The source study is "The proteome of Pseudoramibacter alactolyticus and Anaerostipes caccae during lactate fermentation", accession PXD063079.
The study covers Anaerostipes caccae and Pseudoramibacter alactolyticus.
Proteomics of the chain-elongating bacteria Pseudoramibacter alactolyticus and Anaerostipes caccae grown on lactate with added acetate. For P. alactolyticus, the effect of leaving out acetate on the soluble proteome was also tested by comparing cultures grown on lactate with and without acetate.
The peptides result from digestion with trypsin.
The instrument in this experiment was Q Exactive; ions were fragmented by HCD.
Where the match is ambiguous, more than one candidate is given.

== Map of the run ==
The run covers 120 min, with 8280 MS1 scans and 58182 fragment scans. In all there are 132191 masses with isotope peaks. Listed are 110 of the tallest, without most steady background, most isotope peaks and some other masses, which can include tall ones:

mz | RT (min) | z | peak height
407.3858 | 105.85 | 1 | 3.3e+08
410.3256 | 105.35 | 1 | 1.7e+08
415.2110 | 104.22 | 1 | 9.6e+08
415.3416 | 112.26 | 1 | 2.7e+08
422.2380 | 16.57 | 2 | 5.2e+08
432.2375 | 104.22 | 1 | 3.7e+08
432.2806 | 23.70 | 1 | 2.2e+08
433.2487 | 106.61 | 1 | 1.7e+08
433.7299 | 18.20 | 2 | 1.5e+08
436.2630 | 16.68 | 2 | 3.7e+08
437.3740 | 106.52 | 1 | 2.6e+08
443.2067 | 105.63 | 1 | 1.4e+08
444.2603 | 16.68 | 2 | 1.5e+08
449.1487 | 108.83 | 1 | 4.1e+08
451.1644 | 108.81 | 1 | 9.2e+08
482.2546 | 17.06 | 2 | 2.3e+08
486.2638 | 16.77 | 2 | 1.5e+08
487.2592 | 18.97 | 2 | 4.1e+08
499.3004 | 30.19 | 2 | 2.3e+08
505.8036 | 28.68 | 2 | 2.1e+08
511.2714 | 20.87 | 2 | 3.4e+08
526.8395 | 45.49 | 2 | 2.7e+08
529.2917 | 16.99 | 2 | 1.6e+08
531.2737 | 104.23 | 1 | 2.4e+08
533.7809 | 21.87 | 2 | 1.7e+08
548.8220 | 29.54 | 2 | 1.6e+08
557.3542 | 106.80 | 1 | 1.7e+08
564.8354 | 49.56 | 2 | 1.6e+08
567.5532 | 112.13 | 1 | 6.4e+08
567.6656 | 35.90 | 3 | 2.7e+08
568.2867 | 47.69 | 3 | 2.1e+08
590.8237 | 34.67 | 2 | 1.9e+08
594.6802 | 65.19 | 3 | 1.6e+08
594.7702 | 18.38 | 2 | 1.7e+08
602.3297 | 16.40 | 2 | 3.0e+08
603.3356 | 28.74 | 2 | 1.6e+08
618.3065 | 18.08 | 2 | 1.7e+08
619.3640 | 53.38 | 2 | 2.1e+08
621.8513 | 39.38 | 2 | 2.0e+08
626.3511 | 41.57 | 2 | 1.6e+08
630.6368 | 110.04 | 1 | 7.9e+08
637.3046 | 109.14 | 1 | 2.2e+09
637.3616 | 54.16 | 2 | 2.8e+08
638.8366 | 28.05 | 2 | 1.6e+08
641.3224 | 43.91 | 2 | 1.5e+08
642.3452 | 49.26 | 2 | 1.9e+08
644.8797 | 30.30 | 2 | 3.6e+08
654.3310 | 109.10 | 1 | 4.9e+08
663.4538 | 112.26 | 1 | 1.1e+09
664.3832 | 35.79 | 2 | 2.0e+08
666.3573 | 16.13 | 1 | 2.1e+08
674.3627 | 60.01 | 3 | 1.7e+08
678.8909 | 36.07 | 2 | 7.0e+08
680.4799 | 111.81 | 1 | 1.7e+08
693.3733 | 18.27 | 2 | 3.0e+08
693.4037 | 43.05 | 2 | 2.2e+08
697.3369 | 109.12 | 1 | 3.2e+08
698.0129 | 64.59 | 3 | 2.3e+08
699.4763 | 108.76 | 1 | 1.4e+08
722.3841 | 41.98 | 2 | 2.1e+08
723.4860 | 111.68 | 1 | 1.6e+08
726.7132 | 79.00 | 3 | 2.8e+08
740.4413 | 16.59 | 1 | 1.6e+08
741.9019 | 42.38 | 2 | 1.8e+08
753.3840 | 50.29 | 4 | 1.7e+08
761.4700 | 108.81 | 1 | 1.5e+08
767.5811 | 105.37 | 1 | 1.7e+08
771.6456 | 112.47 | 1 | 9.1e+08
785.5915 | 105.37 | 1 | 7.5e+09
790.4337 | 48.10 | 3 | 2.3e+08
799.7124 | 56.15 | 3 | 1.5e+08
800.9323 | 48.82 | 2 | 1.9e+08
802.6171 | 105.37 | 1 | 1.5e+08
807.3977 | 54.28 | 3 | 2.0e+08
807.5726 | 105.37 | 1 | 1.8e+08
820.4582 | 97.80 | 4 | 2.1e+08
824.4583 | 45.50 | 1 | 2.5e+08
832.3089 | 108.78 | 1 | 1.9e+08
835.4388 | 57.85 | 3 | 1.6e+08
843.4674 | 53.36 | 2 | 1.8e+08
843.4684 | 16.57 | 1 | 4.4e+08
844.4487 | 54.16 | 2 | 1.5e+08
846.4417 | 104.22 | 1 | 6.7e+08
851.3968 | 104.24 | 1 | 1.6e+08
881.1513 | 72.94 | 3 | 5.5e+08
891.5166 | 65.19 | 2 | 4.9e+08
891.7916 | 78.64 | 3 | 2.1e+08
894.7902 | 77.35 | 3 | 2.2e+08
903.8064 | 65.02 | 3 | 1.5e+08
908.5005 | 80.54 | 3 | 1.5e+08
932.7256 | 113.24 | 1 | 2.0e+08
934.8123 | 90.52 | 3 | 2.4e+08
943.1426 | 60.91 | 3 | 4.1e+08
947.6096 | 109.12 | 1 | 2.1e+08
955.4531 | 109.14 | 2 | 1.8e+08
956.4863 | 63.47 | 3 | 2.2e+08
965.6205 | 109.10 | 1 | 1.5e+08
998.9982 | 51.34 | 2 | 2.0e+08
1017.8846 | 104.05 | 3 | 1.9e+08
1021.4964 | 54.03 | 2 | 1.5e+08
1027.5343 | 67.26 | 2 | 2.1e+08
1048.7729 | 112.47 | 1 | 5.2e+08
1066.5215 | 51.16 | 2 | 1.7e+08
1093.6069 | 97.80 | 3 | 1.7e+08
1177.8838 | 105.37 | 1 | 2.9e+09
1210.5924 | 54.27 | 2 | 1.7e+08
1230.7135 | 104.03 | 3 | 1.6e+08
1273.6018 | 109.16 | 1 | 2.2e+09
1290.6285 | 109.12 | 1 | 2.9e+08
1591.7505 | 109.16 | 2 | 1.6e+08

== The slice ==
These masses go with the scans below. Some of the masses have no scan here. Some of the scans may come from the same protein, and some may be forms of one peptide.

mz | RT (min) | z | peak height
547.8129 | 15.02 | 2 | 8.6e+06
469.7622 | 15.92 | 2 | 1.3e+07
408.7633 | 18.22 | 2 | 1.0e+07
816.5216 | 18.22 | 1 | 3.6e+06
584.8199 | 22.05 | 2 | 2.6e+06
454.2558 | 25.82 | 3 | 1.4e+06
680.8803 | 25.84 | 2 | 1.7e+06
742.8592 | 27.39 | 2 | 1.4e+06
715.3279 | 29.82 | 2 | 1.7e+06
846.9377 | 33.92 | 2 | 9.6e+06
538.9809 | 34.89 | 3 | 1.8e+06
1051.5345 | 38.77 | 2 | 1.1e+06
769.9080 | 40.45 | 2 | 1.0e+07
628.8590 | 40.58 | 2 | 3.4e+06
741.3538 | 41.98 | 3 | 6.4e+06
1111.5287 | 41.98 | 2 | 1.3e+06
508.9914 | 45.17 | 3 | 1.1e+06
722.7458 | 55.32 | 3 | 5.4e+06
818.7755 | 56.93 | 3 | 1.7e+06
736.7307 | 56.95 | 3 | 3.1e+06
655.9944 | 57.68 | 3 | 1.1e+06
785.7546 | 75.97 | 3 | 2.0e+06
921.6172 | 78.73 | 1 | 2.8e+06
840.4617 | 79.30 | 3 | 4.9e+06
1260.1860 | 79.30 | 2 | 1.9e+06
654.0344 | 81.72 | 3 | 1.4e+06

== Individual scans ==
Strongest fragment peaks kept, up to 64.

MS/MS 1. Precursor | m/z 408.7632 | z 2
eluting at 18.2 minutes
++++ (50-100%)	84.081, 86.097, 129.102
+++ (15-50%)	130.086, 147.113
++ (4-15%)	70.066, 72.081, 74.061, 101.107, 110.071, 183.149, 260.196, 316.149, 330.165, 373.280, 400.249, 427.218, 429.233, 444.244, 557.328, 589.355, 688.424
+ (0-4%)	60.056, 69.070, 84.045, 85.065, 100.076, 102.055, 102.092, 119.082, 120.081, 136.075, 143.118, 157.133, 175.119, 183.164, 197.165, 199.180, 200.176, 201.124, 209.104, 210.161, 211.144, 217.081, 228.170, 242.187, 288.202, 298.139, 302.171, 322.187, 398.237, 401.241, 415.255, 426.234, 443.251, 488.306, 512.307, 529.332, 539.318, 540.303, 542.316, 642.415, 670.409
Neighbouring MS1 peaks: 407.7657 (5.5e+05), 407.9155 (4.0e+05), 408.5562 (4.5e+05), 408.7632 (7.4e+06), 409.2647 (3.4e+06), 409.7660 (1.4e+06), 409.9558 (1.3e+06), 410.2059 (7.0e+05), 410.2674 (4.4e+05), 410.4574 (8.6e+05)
Assignment: KVTDLLK
Certainty: firm, 99%
Not ruled out: n/a
From: ATPase (HMP0721_2088, E6MJA3)
Annotated peaks: y1 147.113, y2 260.196, y3 373.280, y4 488.306, y5 589.355, y6 688.424, b2 228.170, b4 444.244, b5 557.328, b6 670.409, y1-H2O 129.102, y1-NH3 130.086, y2-H2O 242.187, b2-H2O 210.161, b2-NH3 211.144, b4-H2O 426.234, b4-NH3 427.218, b5-H2O 539.318, b5-NH3 540.303, a1 101.107, a2 200.176, a5 529.332, a6 642.415, p-NH3++ 400.249, internal VT 201.124, internal TD 217.081, internal VTD-H2O 298.139, internal VTD 316.149, internal TDL 330.165, internal VTDL 429.233, internal TDLL 443.251, imm. V 72.081, imm. T 74.061, imm. K-NH3 84.081, imm. L/I 86.097

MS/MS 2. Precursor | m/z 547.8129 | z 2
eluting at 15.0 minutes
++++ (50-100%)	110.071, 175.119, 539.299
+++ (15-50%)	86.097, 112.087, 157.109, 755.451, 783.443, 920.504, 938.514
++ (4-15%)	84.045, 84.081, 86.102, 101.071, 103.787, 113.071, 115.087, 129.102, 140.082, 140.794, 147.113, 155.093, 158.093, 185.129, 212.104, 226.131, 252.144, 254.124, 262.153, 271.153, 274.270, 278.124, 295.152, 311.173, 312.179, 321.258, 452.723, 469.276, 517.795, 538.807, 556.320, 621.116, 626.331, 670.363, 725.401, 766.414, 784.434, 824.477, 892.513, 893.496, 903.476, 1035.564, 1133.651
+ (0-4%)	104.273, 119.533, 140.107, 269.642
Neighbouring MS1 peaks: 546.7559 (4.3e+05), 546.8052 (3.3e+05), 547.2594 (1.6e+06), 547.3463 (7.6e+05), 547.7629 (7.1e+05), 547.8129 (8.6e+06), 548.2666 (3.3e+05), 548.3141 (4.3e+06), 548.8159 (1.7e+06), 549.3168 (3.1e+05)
Assignment: RNVVSNIHR
Certainty: firm, 99%
Not ruled out: n/a
From: Ethanolamine ammonia-lyase small subunit (eutC, E6MIA0)
Annotated peaks: y1 175.119, y2 312.179, y4 539.299, y5 626.331, y6 725.401, y7 824.477, y8 938.514, b2 271.153, b5 556.320, b6 670.363, b7 783.443, b8 920.504, y1-H2O 157.109, y1-NH3 158.093, y2-NH3 295.152, b2-NH3 254.124, b7-NH3 766.414, b8-NH3 903.476, a7 755.451, a8 892.513, p-H2O++ 538.807, imm. L/I 86.097, imm. H 110.071, imm. R-NH3 112.087

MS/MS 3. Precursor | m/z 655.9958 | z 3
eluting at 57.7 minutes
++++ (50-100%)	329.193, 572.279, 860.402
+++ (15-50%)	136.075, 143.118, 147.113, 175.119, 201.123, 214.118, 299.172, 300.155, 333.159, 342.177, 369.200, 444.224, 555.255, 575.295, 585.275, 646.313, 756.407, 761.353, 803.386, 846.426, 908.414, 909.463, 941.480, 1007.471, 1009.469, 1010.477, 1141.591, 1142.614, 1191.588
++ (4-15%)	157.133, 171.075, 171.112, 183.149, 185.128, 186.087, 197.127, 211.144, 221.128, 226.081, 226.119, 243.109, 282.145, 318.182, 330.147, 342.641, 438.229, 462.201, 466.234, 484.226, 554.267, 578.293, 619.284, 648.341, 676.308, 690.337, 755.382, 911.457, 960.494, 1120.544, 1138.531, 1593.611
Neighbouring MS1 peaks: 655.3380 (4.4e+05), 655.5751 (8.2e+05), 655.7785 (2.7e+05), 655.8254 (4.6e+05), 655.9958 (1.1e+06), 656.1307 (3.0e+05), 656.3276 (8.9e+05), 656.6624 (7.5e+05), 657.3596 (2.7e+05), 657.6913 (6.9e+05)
Assignment: VGPGAM(+15.99)FVAIFGFATDGHR
Certainty: firm, 98%
Not ruled out: n/a
From: UDP-N-acetylmuramyl-tripeptide synthetase (murE, E6MGL1)
Annotated peaks: y1 175.119, y3 369.200, y4 484.226, y5 585.275, y7 803.386, y8 860.402, y9 1007.471, y10 1120.544, y11 1191.588, b7 676.308, b9 846.426, b10-H2O 941.480, internal PGA 226.119, internal FVA 318.182

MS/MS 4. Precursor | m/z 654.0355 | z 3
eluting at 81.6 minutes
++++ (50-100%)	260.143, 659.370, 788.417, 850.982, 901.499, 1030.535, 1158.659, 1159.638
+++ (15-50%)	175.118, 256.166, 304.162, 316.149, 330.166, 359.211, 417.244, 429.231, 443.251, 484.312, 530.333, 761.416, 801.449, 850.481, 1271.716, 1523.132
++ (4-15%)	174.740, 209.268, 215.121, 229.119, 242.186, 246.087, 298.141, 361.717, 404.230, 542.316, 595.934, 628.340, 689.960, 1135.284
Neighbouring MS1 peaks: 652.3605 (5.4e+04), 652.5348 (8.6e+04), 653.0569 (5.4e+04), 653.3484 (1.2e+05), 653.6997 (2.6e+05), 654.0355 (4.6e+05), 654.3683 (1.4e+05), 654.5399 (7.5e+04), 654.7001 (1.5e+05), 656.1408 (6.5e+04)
Assignment: MKVTDLLKELEELIER at M+1
Certainty: firm, 99%
Not ruled out: n/a
From: ATPase (HMP0721_2088, E6MJA3)
Annotated peaks: y1 175.118, y2 304.162, y3 417.244, y4 530.333, y5 659.370, y6 788.417, y7 901.499, y8 1030.535, y9 1158.659, y10 1271.716, y14++ 850.481, b2 260.143, b3 359.211, b7 801.449, internal DL 229.119, internal LK 242.186, internal VTD-H2O 298.141, internal VTD 316.149, internal TDL 330.166, internal VTDL 429.231, internal TDLL 443.251, internal LLKE 484.312, y14++ M+1 850.982

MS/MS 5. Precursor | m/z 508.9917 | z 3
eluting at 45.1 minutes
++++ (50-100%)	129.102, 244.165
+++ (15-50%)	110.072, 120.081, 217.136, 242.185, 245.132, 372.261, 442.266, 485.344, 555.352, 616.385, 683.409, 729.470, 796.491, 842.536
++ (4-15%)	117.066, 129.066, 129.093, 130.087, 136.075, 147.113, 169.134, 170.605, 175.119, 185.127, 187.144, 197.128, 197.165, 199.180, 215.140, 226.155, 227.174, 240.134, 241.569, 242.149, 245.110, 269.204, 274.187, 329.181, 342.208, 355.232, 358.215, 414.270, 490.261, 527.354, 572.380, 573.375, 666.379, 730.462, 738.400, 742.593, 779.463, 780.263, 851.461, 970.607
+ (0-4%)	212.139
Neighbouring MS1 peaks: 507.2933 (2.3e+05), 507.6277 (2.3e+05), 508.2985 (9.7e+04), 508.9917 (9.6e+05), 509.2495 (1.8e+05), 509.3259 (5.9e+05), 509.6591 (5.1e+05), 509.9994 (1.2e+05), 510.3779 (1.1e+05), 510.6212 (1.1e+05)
Assignment: KAEILQLLMLKPK
Certainty: firm, 99%
Not ruled out: n/a
From: FeS assembly ATPase SufC (sufC, E6MIK1)
Annotated peaks: y1 147.113, y2 244.165, y3 372.261, y4 485.344, y5 616.385, y6 729.470, y8 970.607, b3 329.181, b4 442.266, b5 555.352, b6 683.409, b6++ 342.208, b7 796.491, y1-H2O 129.102, y1-NH3 130.087, y2-H2O 226.155, y3-NH3 355.232, b6-NH3 666.379, b7-NH3 779.463, a4 414.270, a5 527.354, internal IL-CO 199.180, internal LM-CO 217.136, internal IL 227.174, internal LQ 242.149, internal LK 242.185, internal LM 245.132, internal LLM 358.215

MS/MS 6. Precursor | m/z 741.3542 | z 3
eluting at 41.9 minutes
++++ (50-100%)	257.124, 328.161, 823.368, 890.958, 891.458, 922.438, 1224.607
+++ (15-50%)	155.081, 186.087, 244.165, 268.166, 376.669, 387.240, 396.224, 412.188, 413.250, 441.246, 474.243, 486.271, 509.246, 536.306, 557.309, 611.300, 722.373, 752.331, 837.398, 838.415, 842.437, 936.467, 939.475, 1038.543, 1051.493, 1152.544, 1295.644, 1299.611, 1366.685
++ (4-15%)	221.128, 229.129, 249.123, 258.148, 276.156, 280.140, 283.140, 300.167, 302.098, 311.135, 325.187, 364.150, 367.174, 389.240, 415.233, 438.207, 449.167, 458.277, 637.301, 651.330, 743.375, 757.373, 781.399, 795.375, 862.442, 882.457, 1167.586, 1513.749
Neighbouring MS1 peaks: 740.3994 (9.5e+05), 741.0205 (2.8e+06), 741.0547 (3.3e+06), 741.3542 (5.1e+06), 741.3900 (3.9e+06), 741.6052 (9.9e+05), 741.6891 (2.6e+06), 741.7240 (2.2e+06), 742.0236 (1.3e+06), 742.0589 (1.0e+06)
Assignment: AAHSAAQDAVFTDVDADFIEK at M+1
Certainty: firm, 99%
Not ruled out: n/a
From: Ethanolamine ammonia-lyase small subunit (eutC, E6MIA0)
Annotated peaks: y2 276.156, y3 389.240, y4 536.306, y5 651.330, y6 722.373, y7 837.398, y8 936.467, y9 1051.493, y10 1152.544, y11 1299.611, b3 280.140, b4 367.174, b5 438.207, b6 509.246, b7 637.301, b8 752.331, b8++ 376.669, b9 823.368, b9++ 412.188, b10 922.438, y2-H2O 258.148, a9 795.375, internal DAD 302.098, internal FTD 364.150, internal DADF 449.167

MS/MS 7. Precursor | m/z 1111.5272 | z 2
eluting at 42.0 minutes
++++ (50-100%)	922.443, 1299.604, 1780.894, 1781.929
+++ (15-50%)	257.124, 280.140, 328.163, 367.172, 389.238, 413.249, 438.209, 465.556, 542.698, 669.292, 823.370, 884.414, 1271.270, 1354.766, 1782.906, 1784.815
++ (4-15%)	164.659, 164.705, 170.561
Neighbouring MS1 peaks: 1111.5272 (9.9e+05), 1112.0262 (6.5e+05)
Assignment: AAHSAAQDAVFTDVDADFIEK at M+1
Certainty: good, 90%
Not ruled out: n/a
From: Ethanolamine ammonia-lyase small subunit (eutC, E6MIA0)
Annotated peaks: y3 389.238, y11 1299.604, b3 280.140, b4 367.172, b5 438.209, b9 823.370, b10 922.443

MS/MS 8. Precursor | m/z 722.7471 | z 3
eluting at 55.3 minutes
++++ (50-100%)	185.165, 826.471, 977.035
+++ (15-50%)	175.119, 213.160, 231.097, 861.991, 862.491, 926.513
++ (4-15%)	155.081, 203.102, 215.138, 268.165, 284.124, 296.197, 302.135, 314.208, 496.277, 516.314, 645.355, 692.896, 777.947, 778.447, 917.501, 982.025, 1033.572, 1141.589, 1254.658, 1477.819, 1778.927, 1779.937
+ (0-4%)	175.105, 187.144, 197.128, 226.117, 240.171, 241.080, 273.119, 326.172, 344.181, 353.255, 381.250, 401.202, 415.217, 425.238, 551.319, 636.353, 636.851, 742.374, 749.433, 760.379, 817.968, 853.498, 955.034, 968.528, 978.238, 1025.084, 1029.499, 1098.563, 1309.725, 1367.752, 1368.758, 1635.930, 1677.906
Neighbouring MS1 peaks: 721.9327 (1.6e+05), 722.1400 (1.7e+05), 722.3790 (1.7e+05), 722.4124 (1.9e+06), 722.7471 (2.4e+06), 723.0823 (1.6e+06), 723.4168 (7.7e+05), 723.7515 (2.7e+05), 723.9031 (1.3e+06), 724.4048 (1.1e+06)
Assignment: VLTEAPGIILLERDELLDR at M+1
Certainty: firm, 99%
Not ruled out: n/a
From: ACT domain protein (HMP0721_2374, E6MK38)
Annotated peaks: y1 175.119, y4 516.314, y5 645.355, y6 760.379, y10++ 636.353, y11++ 692.896, y12++ 749.433, y13++ 777.947, y14++ 826.471, y15++ 861.991, y16++ 926.513, y17++ 977.035, y18++ 1033.572, b2 213.160, b3 314.208, y2-NH3 273.119, y6-H2O 742.374, y9-NH3 1141.589, y10-NH3 1254.658, y11-NH3 1367.752, y16-H2O++ 917.501, y17-NH3++ 968.528, b3-H2O 296.197, b4-H2O 425.238, b5-H2O 496.277, a2 185.165, internal PG 155.081, internal LT-CO 187.144, internal LT-H2O 197.128, internal TE-CO 203.102, internal LT 215.138, internal APG 226.117, internal TE 231.097, internal PGI 268.165, internal TEA-H2O 284.124, internal TEA 302.135, internal LTE-H2O 326.172, internal LTE 344.181, internal PGII 381.250, internal LTEA 415.217, y10++ M+1 636.851, y13++ M+1 778.447, y15++ M+1 862.491, y11-NH3 M+1 1368.758

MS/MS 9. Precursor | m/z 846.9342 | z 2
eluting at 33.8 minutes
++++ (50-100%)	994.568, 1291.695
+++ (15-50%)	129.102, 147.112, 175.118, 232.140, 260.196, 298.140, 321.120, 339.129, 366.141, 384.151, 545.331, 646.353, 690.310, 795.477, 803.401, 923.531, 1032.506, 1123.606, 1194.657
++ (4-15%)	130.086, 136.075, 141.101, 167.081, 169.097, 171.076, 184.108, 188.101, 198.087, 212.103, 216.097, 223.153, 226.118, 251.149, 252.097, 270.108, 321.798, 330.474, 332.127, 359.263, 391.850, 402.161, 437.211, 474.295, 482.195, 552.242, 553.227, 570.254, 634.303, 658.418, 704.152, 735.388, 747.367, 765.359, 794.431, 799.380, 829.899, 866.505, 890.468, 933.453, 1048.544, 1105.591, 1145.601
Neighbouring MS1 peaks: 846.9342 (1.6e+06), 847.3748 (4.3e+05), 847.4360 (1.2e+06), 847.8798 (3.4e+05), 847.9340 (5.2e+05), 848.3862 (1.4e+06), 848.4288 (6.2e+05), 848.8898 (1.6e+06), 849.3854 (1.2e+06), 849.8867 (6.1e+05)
Assignment: EGTNPAEAGAHIADVLK
Certainty: firm, 99%
Not ruled out: n/a
From: Ethanolamine ammonia-lyase small subunit (eutC, E6MIA0)
Annotated peaks: y1 147.112, y2 260.196, y3 359.263, y4 474.295, y5 545.331, y6 658.418, y7 795.477, y8 866.505, y9 923.531, y10 994.568, y11 1123.606, y12 1194.657, y13 1291.695, y13++ 646.353, b4 402.161, b6 570.254, y1-H2O 129.102, y1-NH3 130.086, y11-H2O 1105.591, b3-H2O 270.108, b4-H2O 384.151, b5-NH3 482.195, b6-H2O 552.242, b6-NH3 553.227, b16-NH3++ 765.359, internal PA-CO 141.101, internal PA 169.097, internal NP-CO 184.108, internal TN-CO 188.101, internal TN-H2O 198.087, internal NP 212.103, internal TN 216.097, internal HI-CO 223.153, internal HI 251.149, internal PAE 298.140, internal HIAD 437.211

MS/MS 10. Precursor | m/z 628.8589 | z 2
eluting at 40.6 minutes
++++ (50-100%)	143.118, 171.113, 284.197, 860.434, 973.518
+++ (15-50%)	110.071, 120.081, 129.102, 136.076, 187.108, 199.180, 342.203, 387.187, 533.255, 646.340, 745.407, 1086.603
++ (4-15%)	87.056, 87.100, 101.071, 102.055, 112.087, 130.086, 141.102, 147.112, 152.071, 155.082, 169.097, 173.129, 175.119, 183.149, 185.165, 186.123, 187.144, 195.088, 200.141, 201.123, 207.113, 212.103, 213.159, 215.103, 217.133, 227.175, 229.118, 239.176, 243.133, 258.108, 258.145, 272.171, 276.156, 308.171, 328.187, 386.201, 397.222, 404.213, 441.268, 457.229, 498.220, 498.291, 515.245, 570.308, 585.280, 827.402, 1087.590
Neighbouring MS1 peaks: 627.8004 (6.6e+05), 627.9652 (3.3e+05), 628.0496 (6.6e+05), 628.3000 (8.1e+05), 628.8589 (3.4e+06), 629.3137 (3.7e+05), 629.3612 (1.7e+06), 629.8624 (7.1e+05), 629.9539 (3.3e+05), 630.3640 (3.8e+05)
Assignment: AVILDVIEQEK
Certainty: firm, 99%
Not ruled out: n/a
From: UDP-N-acetylmuramyl-tripeptide synthetase (murE, E6MGL1)
Annotated peaks: y1 147.112, y2 276.156, y3 404.213, y4 533.255, y5 646.340, y6 745.407, y7 860.434, y8 973.518, y9 1086.603, b2 171.113, b3 284.197, y1-H2O 129.102, y1-NH3 130.086, y2-H2O 258.145, y3-H2O 386.201, y3-NH3 387.187, y4-H2O 515.245, a2 143.118, internal VI-CO 185.165, internal DV-CO 187.108, internal IL-CO 199.180, internal LD-CO 201.123, internal VI 213.159, internal DV 215.103, internal IL 227.175, internal LD 229.118, internal IE 243.133, internal EQ 258.108, internal LDV 328.187, internal ILD 342.203, internal VILD 441.268, internal DVIE 457.229, imm. Q 101.071, imm. E 102.055

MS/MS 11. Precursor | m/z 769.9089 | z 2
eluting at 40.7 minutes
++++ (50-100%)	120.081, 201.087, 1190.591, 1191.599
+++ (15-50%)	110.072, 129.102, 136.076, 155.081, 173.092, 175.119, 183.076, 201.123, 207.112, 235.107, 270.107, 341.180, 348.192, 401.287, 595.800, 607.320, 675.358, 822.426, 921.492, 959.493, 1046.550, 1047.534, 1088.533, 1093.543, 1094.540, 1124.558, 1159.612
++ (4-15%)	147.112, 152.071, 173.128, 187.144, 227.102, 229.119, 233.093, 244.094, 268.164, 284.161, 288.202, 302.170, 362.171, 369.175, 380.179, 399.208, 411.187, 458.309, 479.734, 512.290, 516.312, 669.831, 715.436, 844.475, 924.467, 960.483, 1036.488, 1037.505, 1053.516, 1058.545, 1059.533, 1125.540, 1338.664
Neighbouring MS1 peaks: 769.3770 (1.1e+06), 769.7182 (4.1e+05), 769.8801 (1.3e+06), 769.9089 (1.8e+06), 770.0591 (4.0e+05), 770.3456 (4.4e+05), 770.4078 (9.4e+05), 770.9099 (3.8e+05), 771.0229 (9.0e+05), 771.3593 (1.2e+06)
Assignment: SLTIAETSDYGILR
Certainty: firm, 99%
Not ruled out: n/a
From: ACT domain protein (HMP0721_2374, E6MK38)
Annotated peaks: y1 175.119, y2 288.202, y3 401.287, y4 458.309, y8 924.467, y9 1053.516, y10 1124.558, y12 1338.664, b2 201.123, b3 302.170, y9-NH3 1036.488, b3-H2O 284.161, a2 173.128, imm. Y 136.076

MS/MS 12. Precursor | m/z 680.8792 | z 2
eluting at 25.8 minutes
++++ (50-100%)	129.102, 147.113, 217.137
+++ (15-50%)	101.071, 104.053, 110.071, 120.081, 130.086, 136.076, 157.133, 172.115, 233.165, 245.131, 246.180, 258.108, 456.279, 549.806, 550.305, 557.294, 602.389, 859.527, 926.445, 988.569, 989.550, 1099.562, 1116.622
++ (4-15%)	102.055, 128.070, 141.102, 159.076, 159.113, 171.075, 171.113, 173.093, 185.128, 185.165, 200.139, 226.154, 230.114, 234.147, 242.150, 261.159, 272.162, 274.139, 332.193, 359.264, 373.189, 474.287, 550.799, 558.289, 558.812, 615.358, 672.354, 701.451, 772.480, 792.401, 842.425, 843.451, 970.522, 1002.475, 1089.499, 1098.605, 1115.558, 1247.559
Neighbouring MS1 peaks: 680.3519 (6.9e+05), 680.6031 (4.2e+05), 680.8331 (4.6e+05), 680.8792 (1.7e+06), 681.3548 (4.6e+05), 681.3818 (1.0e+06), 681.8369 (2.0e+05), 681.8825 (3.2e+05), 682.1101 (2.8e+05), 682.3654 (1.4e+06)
Assignment: MIQESAVKDIVK
Certainty: firm, 99%
Not ruled out: n/a
From: Ethanolamine ammonia-lyase small subunit (eutC, E6MIA0)
Annotated peaks: y1 147.113, y2 246.180, y3 359.264, y4 474.287, y5 602.389, y6 701.451, y7 772.480, y8 859.527, y9 988.569, y10 1116.622, y10++ 558.812, y11++ 615.358, b2 245.131, b3 373.189, b9 1002.475, b10 1115.558, b10++ 558.289, y1-H2O 129.102, y1-NH3 130.086, y4-H2O 456.279, y10-H2O 1098.605, y10-H2O++ 549.806, y10-NH3++ 550.305, a2 217.137, p-NH3++ 672.354, internal SA 159.076, internal AV 171.113, internal QE-CO 230.114, internal IQ 242.150, internal QE 258.108, imm. Q 101.071, imm. E 102.055, imm. M 104.053

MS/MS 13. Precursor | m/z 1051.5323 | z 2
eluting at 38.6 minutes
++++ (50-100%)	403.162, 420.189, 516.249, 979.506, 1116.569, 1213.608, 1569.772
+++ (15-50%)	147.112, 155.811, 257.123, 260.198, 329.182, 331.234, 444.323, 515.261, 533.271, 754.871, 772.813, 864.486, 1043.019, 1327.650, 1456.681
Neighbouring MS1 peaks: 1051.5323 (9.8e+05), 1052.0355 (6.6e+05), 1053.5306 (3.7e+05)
Assignment: QQYLIENPHN(+0.98)GEAYLAIK
Certainty: firm, 99%
Not ruled out: n/a
From: Ethanolamine ammonia-lyase small subunit (eutC, E6MIA0)
Annotated peaks: y1 147.112, y2 260.198, y3 331.234, y4 444.323, y8 864.486, y9 979.506, y10 1116.569, y11 1213.608, y12 1327.650, y13 1456.681, y14 1569.772, b2 257.123, b3 420.189, b4 533.271, b3-NH3 403.162, b4-H2O 515.261, b4-NH3 516.249, p-NH3++ 1043.019

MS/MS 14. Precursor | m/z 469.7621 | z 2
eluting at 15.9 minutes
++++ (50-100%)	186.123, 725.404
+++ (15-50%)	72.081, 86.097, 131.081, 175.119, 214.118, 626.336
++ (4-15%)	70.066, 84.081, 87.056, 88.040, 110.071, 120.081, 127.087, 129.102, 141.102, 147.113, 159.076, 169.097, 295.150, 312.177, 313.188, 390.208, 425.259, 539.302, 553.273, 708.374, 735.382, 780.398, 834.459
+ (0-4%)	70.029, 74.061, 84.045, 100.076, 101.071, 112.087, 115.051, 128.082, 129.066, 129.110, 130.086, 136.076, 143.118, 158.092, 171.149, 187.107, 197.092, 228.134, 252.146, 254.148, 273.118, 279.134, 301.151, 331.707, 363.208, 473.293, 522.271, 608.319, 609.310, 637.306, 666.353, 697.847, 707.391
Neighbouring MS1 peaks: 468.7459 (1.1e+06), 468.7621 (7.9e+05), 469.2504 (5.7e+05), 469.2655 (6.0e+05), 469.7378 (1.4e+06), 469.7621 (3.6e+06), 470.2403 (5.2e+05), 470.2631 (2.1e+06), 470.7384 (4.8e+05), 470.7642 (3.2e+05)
Relative to scan 2, this peptide measures about 156.10 Da lighter. Recurring here: that scan's y1, y2, y4, y5 and y6.
Assignment: NVVSNIHR
Certainty: firm, 99%
Not ruled out: n/a
From: Ethanolamine ammonia-lyase small subunit (eutC, E6MIA0)
Annotated peaks: y1 175.119, y2 312.177, y3 425.259, y4 539.302, y5 626.336, y6 725.404, y6++ 363.208, b2 214.118, b3 313.188, y1-NH3 158.092, y2-NH3 295.150, y5-H2O 608.319, y5-NH3 609.310, y6-H2O 707.391, y6-NH3 708.374, b2-NH3 197.092, a1 87.056, a2 186.123, internal VS-H2O 169.097, internal VS 187.107, internal NI 228.134, internal VSN 301.151, imm. V 72.081, imm. L/I 86.097, imm. H 110.071, imm. R-NH3 112.087

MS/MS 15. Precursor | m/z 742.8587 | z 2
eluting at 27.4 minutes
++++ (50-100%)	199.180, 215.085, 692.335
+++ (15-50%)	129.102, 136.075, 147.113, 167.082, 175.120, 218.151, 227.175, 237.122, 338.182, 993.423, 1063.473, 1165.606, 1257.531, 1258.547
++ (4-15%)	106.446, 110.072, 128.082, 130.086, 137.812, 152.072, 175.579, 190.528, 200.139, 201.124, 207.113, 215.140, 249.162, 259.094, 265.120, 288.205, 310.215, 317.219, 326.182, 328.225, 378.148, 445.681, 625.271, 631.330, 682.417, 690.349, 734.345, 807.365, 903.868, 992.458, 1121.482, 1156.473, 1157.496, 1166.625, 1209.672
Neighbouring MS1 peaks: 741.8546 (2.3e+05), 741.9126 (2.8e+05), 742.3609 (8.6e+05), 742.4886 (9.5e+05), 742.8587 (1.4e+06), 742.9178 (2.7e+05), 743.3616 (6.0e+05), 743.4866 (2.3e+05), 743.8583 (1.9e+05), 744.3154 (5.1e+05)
Assignment: IITYGEDPAADYR at M+1
Certainty: firm, 99%
Not ruled out: n/a
From: UDP-N-acetylmuramyl-tripeptide synthetase (murE, E6MGL1)
Annotated peaks: y1 175.120, y2 338.182, y6 692.335, y7 807.365, y9 993.423, y10 1156.473, y11 1257.531, b2 227.175, b3 328.225, b3-H2O 310.215, a2 199.180, imm. Y 136.075

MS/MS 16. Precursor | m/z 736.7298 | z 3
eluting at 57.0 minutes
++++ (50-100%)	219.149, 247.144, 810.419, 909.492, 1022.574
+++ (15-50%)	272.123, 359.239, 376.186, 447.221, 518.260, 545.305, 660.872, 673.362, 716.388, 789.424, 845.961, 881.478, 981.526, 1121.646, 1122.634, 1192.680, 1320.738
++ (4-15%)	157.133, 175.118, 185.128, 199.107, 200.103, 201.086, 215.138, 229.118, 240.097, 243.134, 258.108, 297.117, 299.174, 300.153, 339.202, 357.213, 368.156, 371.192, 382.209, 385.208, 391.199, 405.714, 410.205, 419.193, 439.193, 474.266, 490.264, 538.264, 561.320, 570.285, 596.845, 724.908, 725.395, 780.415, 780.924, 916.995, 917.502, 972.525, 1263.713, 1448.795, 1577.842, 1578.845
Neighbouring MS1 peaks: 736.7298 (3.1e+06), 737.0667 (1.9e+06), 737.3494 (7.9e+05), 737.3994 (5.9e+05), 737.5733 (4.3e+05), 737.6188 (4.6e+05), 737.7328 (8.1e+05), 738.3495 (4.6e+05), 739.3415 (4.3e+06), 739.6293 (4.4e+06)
Assignment: FVEAAIEQGAAVIVHQADLAR
Certainty: firm, 99%
Not ruled out: n/a
From: UDP-N-acetylmuramyl-tripeptide synthetase (murE, E6MGL1)
Annotated peaks: y1 175.118, y3 359.239, y4 474.266, y5 545.305, y6 673.362, y7 810.419, y7++ 405.714, y8 909.492, y9 1022.574, y10 1121.646, y10++ 561.320, y11 1192.680, y11++ 596.845, y12 1263.713, y13 1320.738, y13++ 660.872, y14 1448.795, y14++ 724.908, y15 1577.842, y15++ 789.424, y16++ 845.961, y17++ 881.478, y18++ 916.995, y19++ 981.526, b2 247.144, b3 376.186, b4 447.221, b5 518.260, y14-NH3++ 716.388, y15-H2O++ 780.415, y19-H2O++ 972.525, a2 219.149, a5 490.264, internal AI-CO 157.133, internal AI 185.128, internal QA 200.103, internal EA 201.086, internal IE-CO 215.138, internal VE 229.118, internal EQ-H2O 240.097, internal IE 243.134, internal EQ 258.108, internal EAA 272.123, internal GAAV 299.174, internal VEA 300.153, internal IEQ 371.192, internal EAAI 385.208, y18++ M+1 917.502, y15 M+1 1578.845

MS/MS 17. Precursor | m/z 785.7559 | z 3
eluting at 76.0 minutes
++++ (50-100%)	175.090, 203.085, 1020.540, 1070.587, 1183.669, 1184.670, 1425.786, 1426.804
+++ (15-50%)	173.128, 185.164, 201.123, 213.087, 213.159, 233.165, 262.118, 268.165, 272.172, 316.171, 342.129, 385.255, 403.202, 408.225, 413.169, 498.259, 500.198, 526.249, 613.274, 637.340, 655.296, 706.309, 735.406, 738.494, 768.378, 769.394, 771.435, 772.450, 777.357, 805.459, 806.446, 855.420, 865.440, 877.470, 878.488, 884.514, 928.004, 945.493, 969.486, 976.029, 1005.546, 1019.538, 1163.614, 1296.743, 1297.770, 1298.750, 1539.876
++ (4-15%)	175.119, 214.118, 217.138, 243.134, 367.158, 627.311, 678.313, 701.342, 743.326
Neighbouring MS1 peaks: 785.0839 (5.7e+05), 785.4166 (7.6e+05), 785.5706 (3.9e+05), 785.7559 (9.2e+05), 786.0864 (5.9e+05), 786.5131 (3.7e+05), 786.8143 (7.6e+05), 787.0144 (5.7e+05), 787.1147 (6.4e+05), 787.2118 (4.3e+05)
Assignment: AMISPDEALEIIGEIKEELPR at M+2
Certainty: firm, 99%
Not ruled out: n/a
From: ATPase (HMP0721_2088, E6MJA3)
Annotated peaks: y1 175.119, y2 272.172, y3 385.255, y6 771.435, y7 884.514, y9 1070.587, y10 1183.669, y11 1296.743, y12 1425.786, y14++ 805.459, y17++ 976.029, y18++ 1019.538, b2 203.085, b3 316.171, b4 403.202, a2 175.090, internal PDE 342.129, internal PDEA 413.169, internal PDEAL 526.249, internal PDEALE 655.296, y10 M+1 1184.670

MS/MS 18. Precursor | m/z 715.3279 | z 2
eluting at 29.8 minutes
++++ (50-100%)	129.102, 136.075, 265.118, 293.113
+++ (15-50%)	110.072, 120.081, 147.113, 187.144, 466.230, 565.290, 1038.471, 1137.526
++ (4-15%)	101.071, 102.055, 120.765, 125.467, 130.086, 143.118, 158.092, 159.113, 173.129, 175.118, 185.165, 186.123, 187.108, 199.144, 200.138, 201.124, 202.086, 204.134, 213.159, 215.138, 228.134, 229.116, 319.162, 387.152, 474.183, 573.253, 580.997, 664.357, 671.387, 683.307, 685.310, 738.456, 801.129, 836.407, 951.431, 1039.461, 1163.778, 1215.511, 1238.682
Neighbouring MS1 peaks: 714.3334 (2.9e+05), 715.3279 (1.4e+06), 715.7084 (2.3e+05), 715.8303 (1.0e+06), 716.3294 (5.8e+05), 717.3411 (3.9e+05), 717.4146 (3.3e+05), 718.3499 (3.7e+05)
Assignment: YEVSDGDVVFDGK
Certainty: firm, 99%
Not ruled out: n/a
From: FeS assembly ATPase SufC (sufC, E6MIK1)
Annotated peaks: y1 147.113, y2 204.134, y3 319.162, y4 466.230, y5 565.290, y6 664.357, y8 836.407, y9 951.431, y10 1038.471, y11 1137.526, b2 293.113, y1-H2O 129.102, y1-NH3 130.086, y2-H2O 186.123, y2-NH3 187.108, a2 265.118, internal VV 199.144, internal EV-CO 201.124, internal EV 229.116, internal DGDV 387.152, imm. E 102.055, imm. F 120.081, imm. Y 136.075

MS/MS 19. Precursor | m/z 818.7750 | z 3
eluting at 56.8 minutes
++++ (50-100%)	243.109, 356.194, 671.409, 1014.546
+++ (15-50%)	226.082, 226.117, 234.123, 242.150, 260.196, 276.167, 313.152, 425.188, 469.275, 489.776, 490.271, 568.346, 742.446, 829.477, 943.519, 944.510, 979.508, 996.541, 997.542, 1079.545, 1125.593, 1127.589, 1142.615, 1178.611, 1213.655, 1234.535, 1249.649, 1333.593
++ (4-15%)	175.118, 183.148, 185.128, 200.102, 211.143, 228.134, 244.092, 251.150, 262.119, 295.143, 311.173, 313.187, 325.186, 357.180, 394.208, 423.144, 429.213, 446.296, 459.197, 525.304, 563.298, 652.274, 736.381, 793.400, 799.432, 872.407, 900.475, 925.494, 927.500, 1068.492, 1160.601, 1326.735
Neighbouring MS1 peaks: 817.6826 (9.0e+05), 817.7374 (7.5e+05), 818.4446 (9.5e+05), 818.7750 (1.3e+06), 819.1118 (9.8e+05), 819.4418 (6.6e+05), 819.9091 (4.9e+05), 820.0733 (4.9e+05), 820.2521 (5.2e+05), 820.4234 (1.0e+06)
Assignment: unknown

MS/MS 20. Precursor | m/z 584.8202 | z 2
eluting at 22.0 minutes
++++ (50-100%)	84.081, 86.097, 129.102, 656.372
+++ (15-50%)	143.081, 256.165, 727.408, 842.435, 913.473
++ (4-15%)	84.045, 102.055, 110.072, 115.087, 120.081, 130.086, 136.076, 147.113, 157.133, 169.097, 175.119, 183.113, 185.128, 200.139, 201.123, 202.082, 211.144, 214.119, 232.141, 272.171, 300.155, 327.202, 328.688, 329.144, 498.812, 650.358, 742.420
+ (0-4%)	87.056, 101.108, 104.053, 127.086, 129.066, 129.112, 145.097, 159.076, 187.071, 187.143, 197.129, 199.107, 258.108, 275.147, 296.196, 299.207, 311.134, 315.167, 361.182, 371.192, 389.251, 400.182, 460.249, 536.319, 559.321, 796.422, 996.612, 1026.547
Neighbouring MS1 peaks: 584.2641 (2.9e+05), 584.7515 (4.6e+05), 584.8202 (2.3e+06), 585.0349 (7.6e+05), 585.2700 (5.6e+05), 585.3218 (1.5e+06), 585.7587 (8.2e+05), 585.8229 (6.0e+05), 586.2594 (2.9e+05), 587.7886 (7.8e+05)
Assignment: AALADAPVVEGR
Certainty: firm, 99%
Not ruled out: n/a
From: UDP-N-acetylmuramyl-tripeptide synthetase (murE, E6MGL1)
Annotated peaks: y1 175.119, y2 232.141, y3 361.182, y4 460.249, y5 559.321, y6 656.372, y6++ 328.688, y7 727.408, y8 842.435, y9 913.473, y10 1026.547, b2 143.081, b3 256.165, b4 327.202, a2 115.087, a4 299.207, internal AL-CO 157.133, internal AD-CO 159.076, internal AP 169.097, internal AL 185.128, internal AD 187.071, internal PV 197.129, internal ADA 258.108, internal PVV 296.196, internal LAD 300.155, internal ALAD 371.192, imm. E-H2O 84.045, imm. L/I 86.097, imm. E 102.055, imm. R 129.112

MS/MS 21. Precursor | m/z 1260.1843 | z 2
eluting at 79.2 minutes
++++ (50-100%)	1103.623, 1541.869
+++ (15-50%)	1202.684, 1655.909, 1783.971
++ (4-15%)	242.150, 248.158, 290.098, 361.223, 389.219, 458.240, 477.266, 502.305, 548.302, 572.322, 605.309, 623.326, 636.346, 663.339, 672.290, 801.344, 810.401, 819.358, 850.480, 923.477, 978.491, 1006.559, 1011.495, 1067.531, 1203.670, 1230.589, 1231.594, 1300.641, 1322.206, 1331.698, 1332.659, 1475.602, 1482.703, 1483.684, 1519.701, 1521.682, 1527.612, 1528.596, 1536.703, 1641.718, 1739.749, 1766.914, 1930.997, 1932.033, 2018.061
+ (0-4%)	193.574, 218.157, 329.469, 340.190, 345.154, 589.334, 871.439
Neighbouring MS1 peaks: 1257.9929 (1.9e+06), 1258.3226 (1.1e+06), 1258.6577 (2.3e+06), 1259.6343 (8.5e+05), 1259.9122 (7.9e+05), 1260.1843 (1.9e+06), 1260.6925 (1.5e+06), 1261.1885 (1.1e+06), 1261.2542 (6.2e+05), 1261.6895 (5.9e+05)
Assignment: AGLFLSFQNPLEVPGVTLSNFIR
Certainty: firm, 99%
Not ruled out: n/a
From: FeS assembly ATPase SufC (sufC, E6MIK1)
Annotated peaks: y5 636.346, y7 850.480, y9 1006.559, y10 1103.623, y11 1202.684, y14 1541.869, y15 1655.909, y16 1783.971, y18 2018.061, b3 242.150, b4 389.219, b5 502.305, b6 589.334, b9 978.491, b12-NH3 1300.641, a4 361.223, internal PLE 340.190

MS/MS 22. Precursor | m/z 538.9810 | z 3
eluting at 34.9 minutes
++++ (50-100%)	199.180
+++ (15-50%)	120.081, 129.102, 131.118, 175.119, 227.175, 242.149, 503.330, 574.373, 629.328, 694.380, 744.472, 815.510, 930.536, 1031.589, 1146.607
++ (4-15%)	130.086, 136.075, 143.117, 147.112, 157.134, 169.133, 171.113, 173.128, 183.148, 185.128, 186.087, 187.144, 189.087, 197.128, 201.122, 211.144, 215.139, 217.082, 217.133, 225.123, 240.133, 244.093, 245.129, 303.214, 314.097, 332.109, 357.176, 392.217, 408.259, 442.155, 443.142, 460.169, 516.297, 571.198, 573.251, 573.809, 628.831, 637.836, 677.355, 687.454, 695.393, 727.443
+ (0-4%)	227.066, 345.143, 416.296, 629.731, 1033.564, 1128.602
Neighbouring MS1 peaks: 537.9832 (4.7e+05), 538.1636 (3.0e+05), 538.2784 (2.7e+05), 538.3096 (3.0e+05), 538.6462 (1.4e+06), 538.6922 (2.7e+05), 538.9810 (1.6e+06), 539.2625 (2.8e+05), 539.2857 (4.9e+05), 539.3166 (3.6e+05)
Assignment: LILQDTDAGLASLKR at M+1
Certainty: firm, 99%
Not ruled out: n/a
From: ACT domain protein (HMP0721_2374, E6MK38)
Annotated peaks: y1 175.119, y2 303.214, y3 416.296, y4 503.330, y5 574.373, y6 687.454, y7 744.472, y8 815.510, y8++ 408.259, y9 930.536, y10 1031.589, y10++ 516.297, y11 1146.607, y11++ 573.809, y12++ 637.836, y13++ 694.380, b2 227.175, y7-NH3 727.443, y11-H2O 1128.602, y12-H2O++ 628.831, y12-NH3++ 629.328, a2 199.180, internal GL-CO 143.117, internal LA-CO 157.134, internal GL 171.113, internal SL-CO 173.128, internal LA 185.128, internal DT-CO 189.087, internal SL 201.122, internal DT 217.082, internal LQ 242.149, internal QD 244.093, internal DTD-H2O 314.097, internal DTD 332.109, internal QDT 345.143, internal LQD 357.176, internal QDTD 460.169

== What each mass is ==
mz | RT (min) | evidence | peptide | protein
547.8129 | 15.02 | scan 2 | RNVVSNIHR | eutC
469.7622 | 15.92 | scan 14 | NVVSNIHR | eutC
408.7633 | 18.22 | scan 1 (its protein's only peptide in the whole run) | KVTDLLK | ATPase (E6MJA3) (rests on one peptide)
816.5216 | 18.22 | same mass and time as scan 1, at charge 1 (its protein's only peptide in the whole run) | KVTDLLK | ATPase (E6MJA3) (rests on one peptide)
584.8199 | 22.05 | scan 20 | AALADAPVVEGR | murE
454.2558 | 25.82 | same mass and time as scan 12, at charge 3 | MIQESAVKDIVK | eutC
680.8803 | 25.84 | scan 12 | MIQESAVKDIVK | eutC
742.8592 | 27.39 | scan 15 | IITYGEDPAADYR at M+1 | murE
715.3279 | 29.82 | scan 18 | YEVSDGDVVFDGK | sufC
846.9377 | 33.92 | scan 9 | EGTNPAEAGAHIADVLK | eutC
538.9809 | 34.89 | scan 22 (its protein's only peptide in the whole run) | LILQDTDAGLASLKR at M+1 | ACT domain protein (E6MK38) (rests on one peptide)
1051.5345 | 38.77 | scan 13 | QQYLIENPHN(+0.98)GEAYLAIK | eutC
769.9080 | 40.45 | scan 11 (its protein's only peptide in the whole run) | SLTIAETSDYGILR | ACT domain protein (E6MK38) (rests on one peptide)
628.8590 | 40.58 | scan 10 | AVILDVIEQEK | murE
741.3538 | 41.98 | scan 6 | AAHSAAQDAVFTDVDADFIEK at M+1 | eutC
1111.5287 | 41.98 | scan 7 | AAHSAAQDAVFTDVDADFIEK at M+1 | eutC
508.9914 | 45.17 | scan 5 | KAEILQLLMLKPK | sufC
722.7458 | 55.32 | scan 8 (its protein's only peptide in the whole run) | VLTEAPGIILLERDELLDR at M+1 | ACT domain protein (E6MK38) (rests on one peptide)
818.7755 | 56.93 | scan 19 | not assigned | -
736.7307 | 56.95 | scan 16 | FVEAAIEQGAAVIVHQADLAR | murE
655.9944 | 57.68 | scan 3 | VGPGAM(+15.99)FVAIFGFATDGHR | murE
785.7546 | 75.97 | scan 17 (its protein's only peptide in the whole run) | AMISPDEALEIIGEIKEELPR at M+2 | ATPase (E6MJA3) (rests on one peptide)
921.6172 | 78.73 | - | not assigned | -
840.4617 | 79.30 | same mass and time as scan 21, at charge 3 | AGLFLSFQNPLEVPGVTLSNFIR | sufC
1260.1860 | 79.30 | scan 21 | AGLFLSFQNPLEVPGVTLSNFIR | sufC
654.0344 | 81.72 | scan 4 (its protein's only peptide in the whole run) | MKVTDLLKELEELIER at M+1 | ATPase (E6MJA3) (rests on one peptide)

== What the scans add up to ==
- Scans 1, 4 and 17: 3 peptides of ATPase (HMP0721_2088, E6MJA3). These scans cover residues 1-16 and 26-46 of its 148 residues.
- Scans 2, 6, 7, 9, 12, 13 and 14: 6 peptides of Ethanolamine ammonia-lyase small subunit (eutC, E6MIA0). These scans cover residues 1-12, 58-75, 101-121 and 260-285 of its 299 residues.
- Scans 3, 10, 15, 16 and 20: 5 peptides of UDP-N-acetylmuramyl-tripeptide synthetase (murE, E6MGL1). These scans cover residues 59-98, 283-295, 351-362 and 506-516 of its 519 residues.
- Scans 5, 18 and 21: 3 peptides of FeS assembly ATPase SufC (sufC, E6MIK1). These scans cover residues 57-69, 82-104 and 153-165 of its 253 residues.
- Scans 8, 11 and 22: 3 peptides of ACT domain protein (HMP0721_2374, E6MK38). These scans cover residues 32-60 and 127-145 of its 145 residues.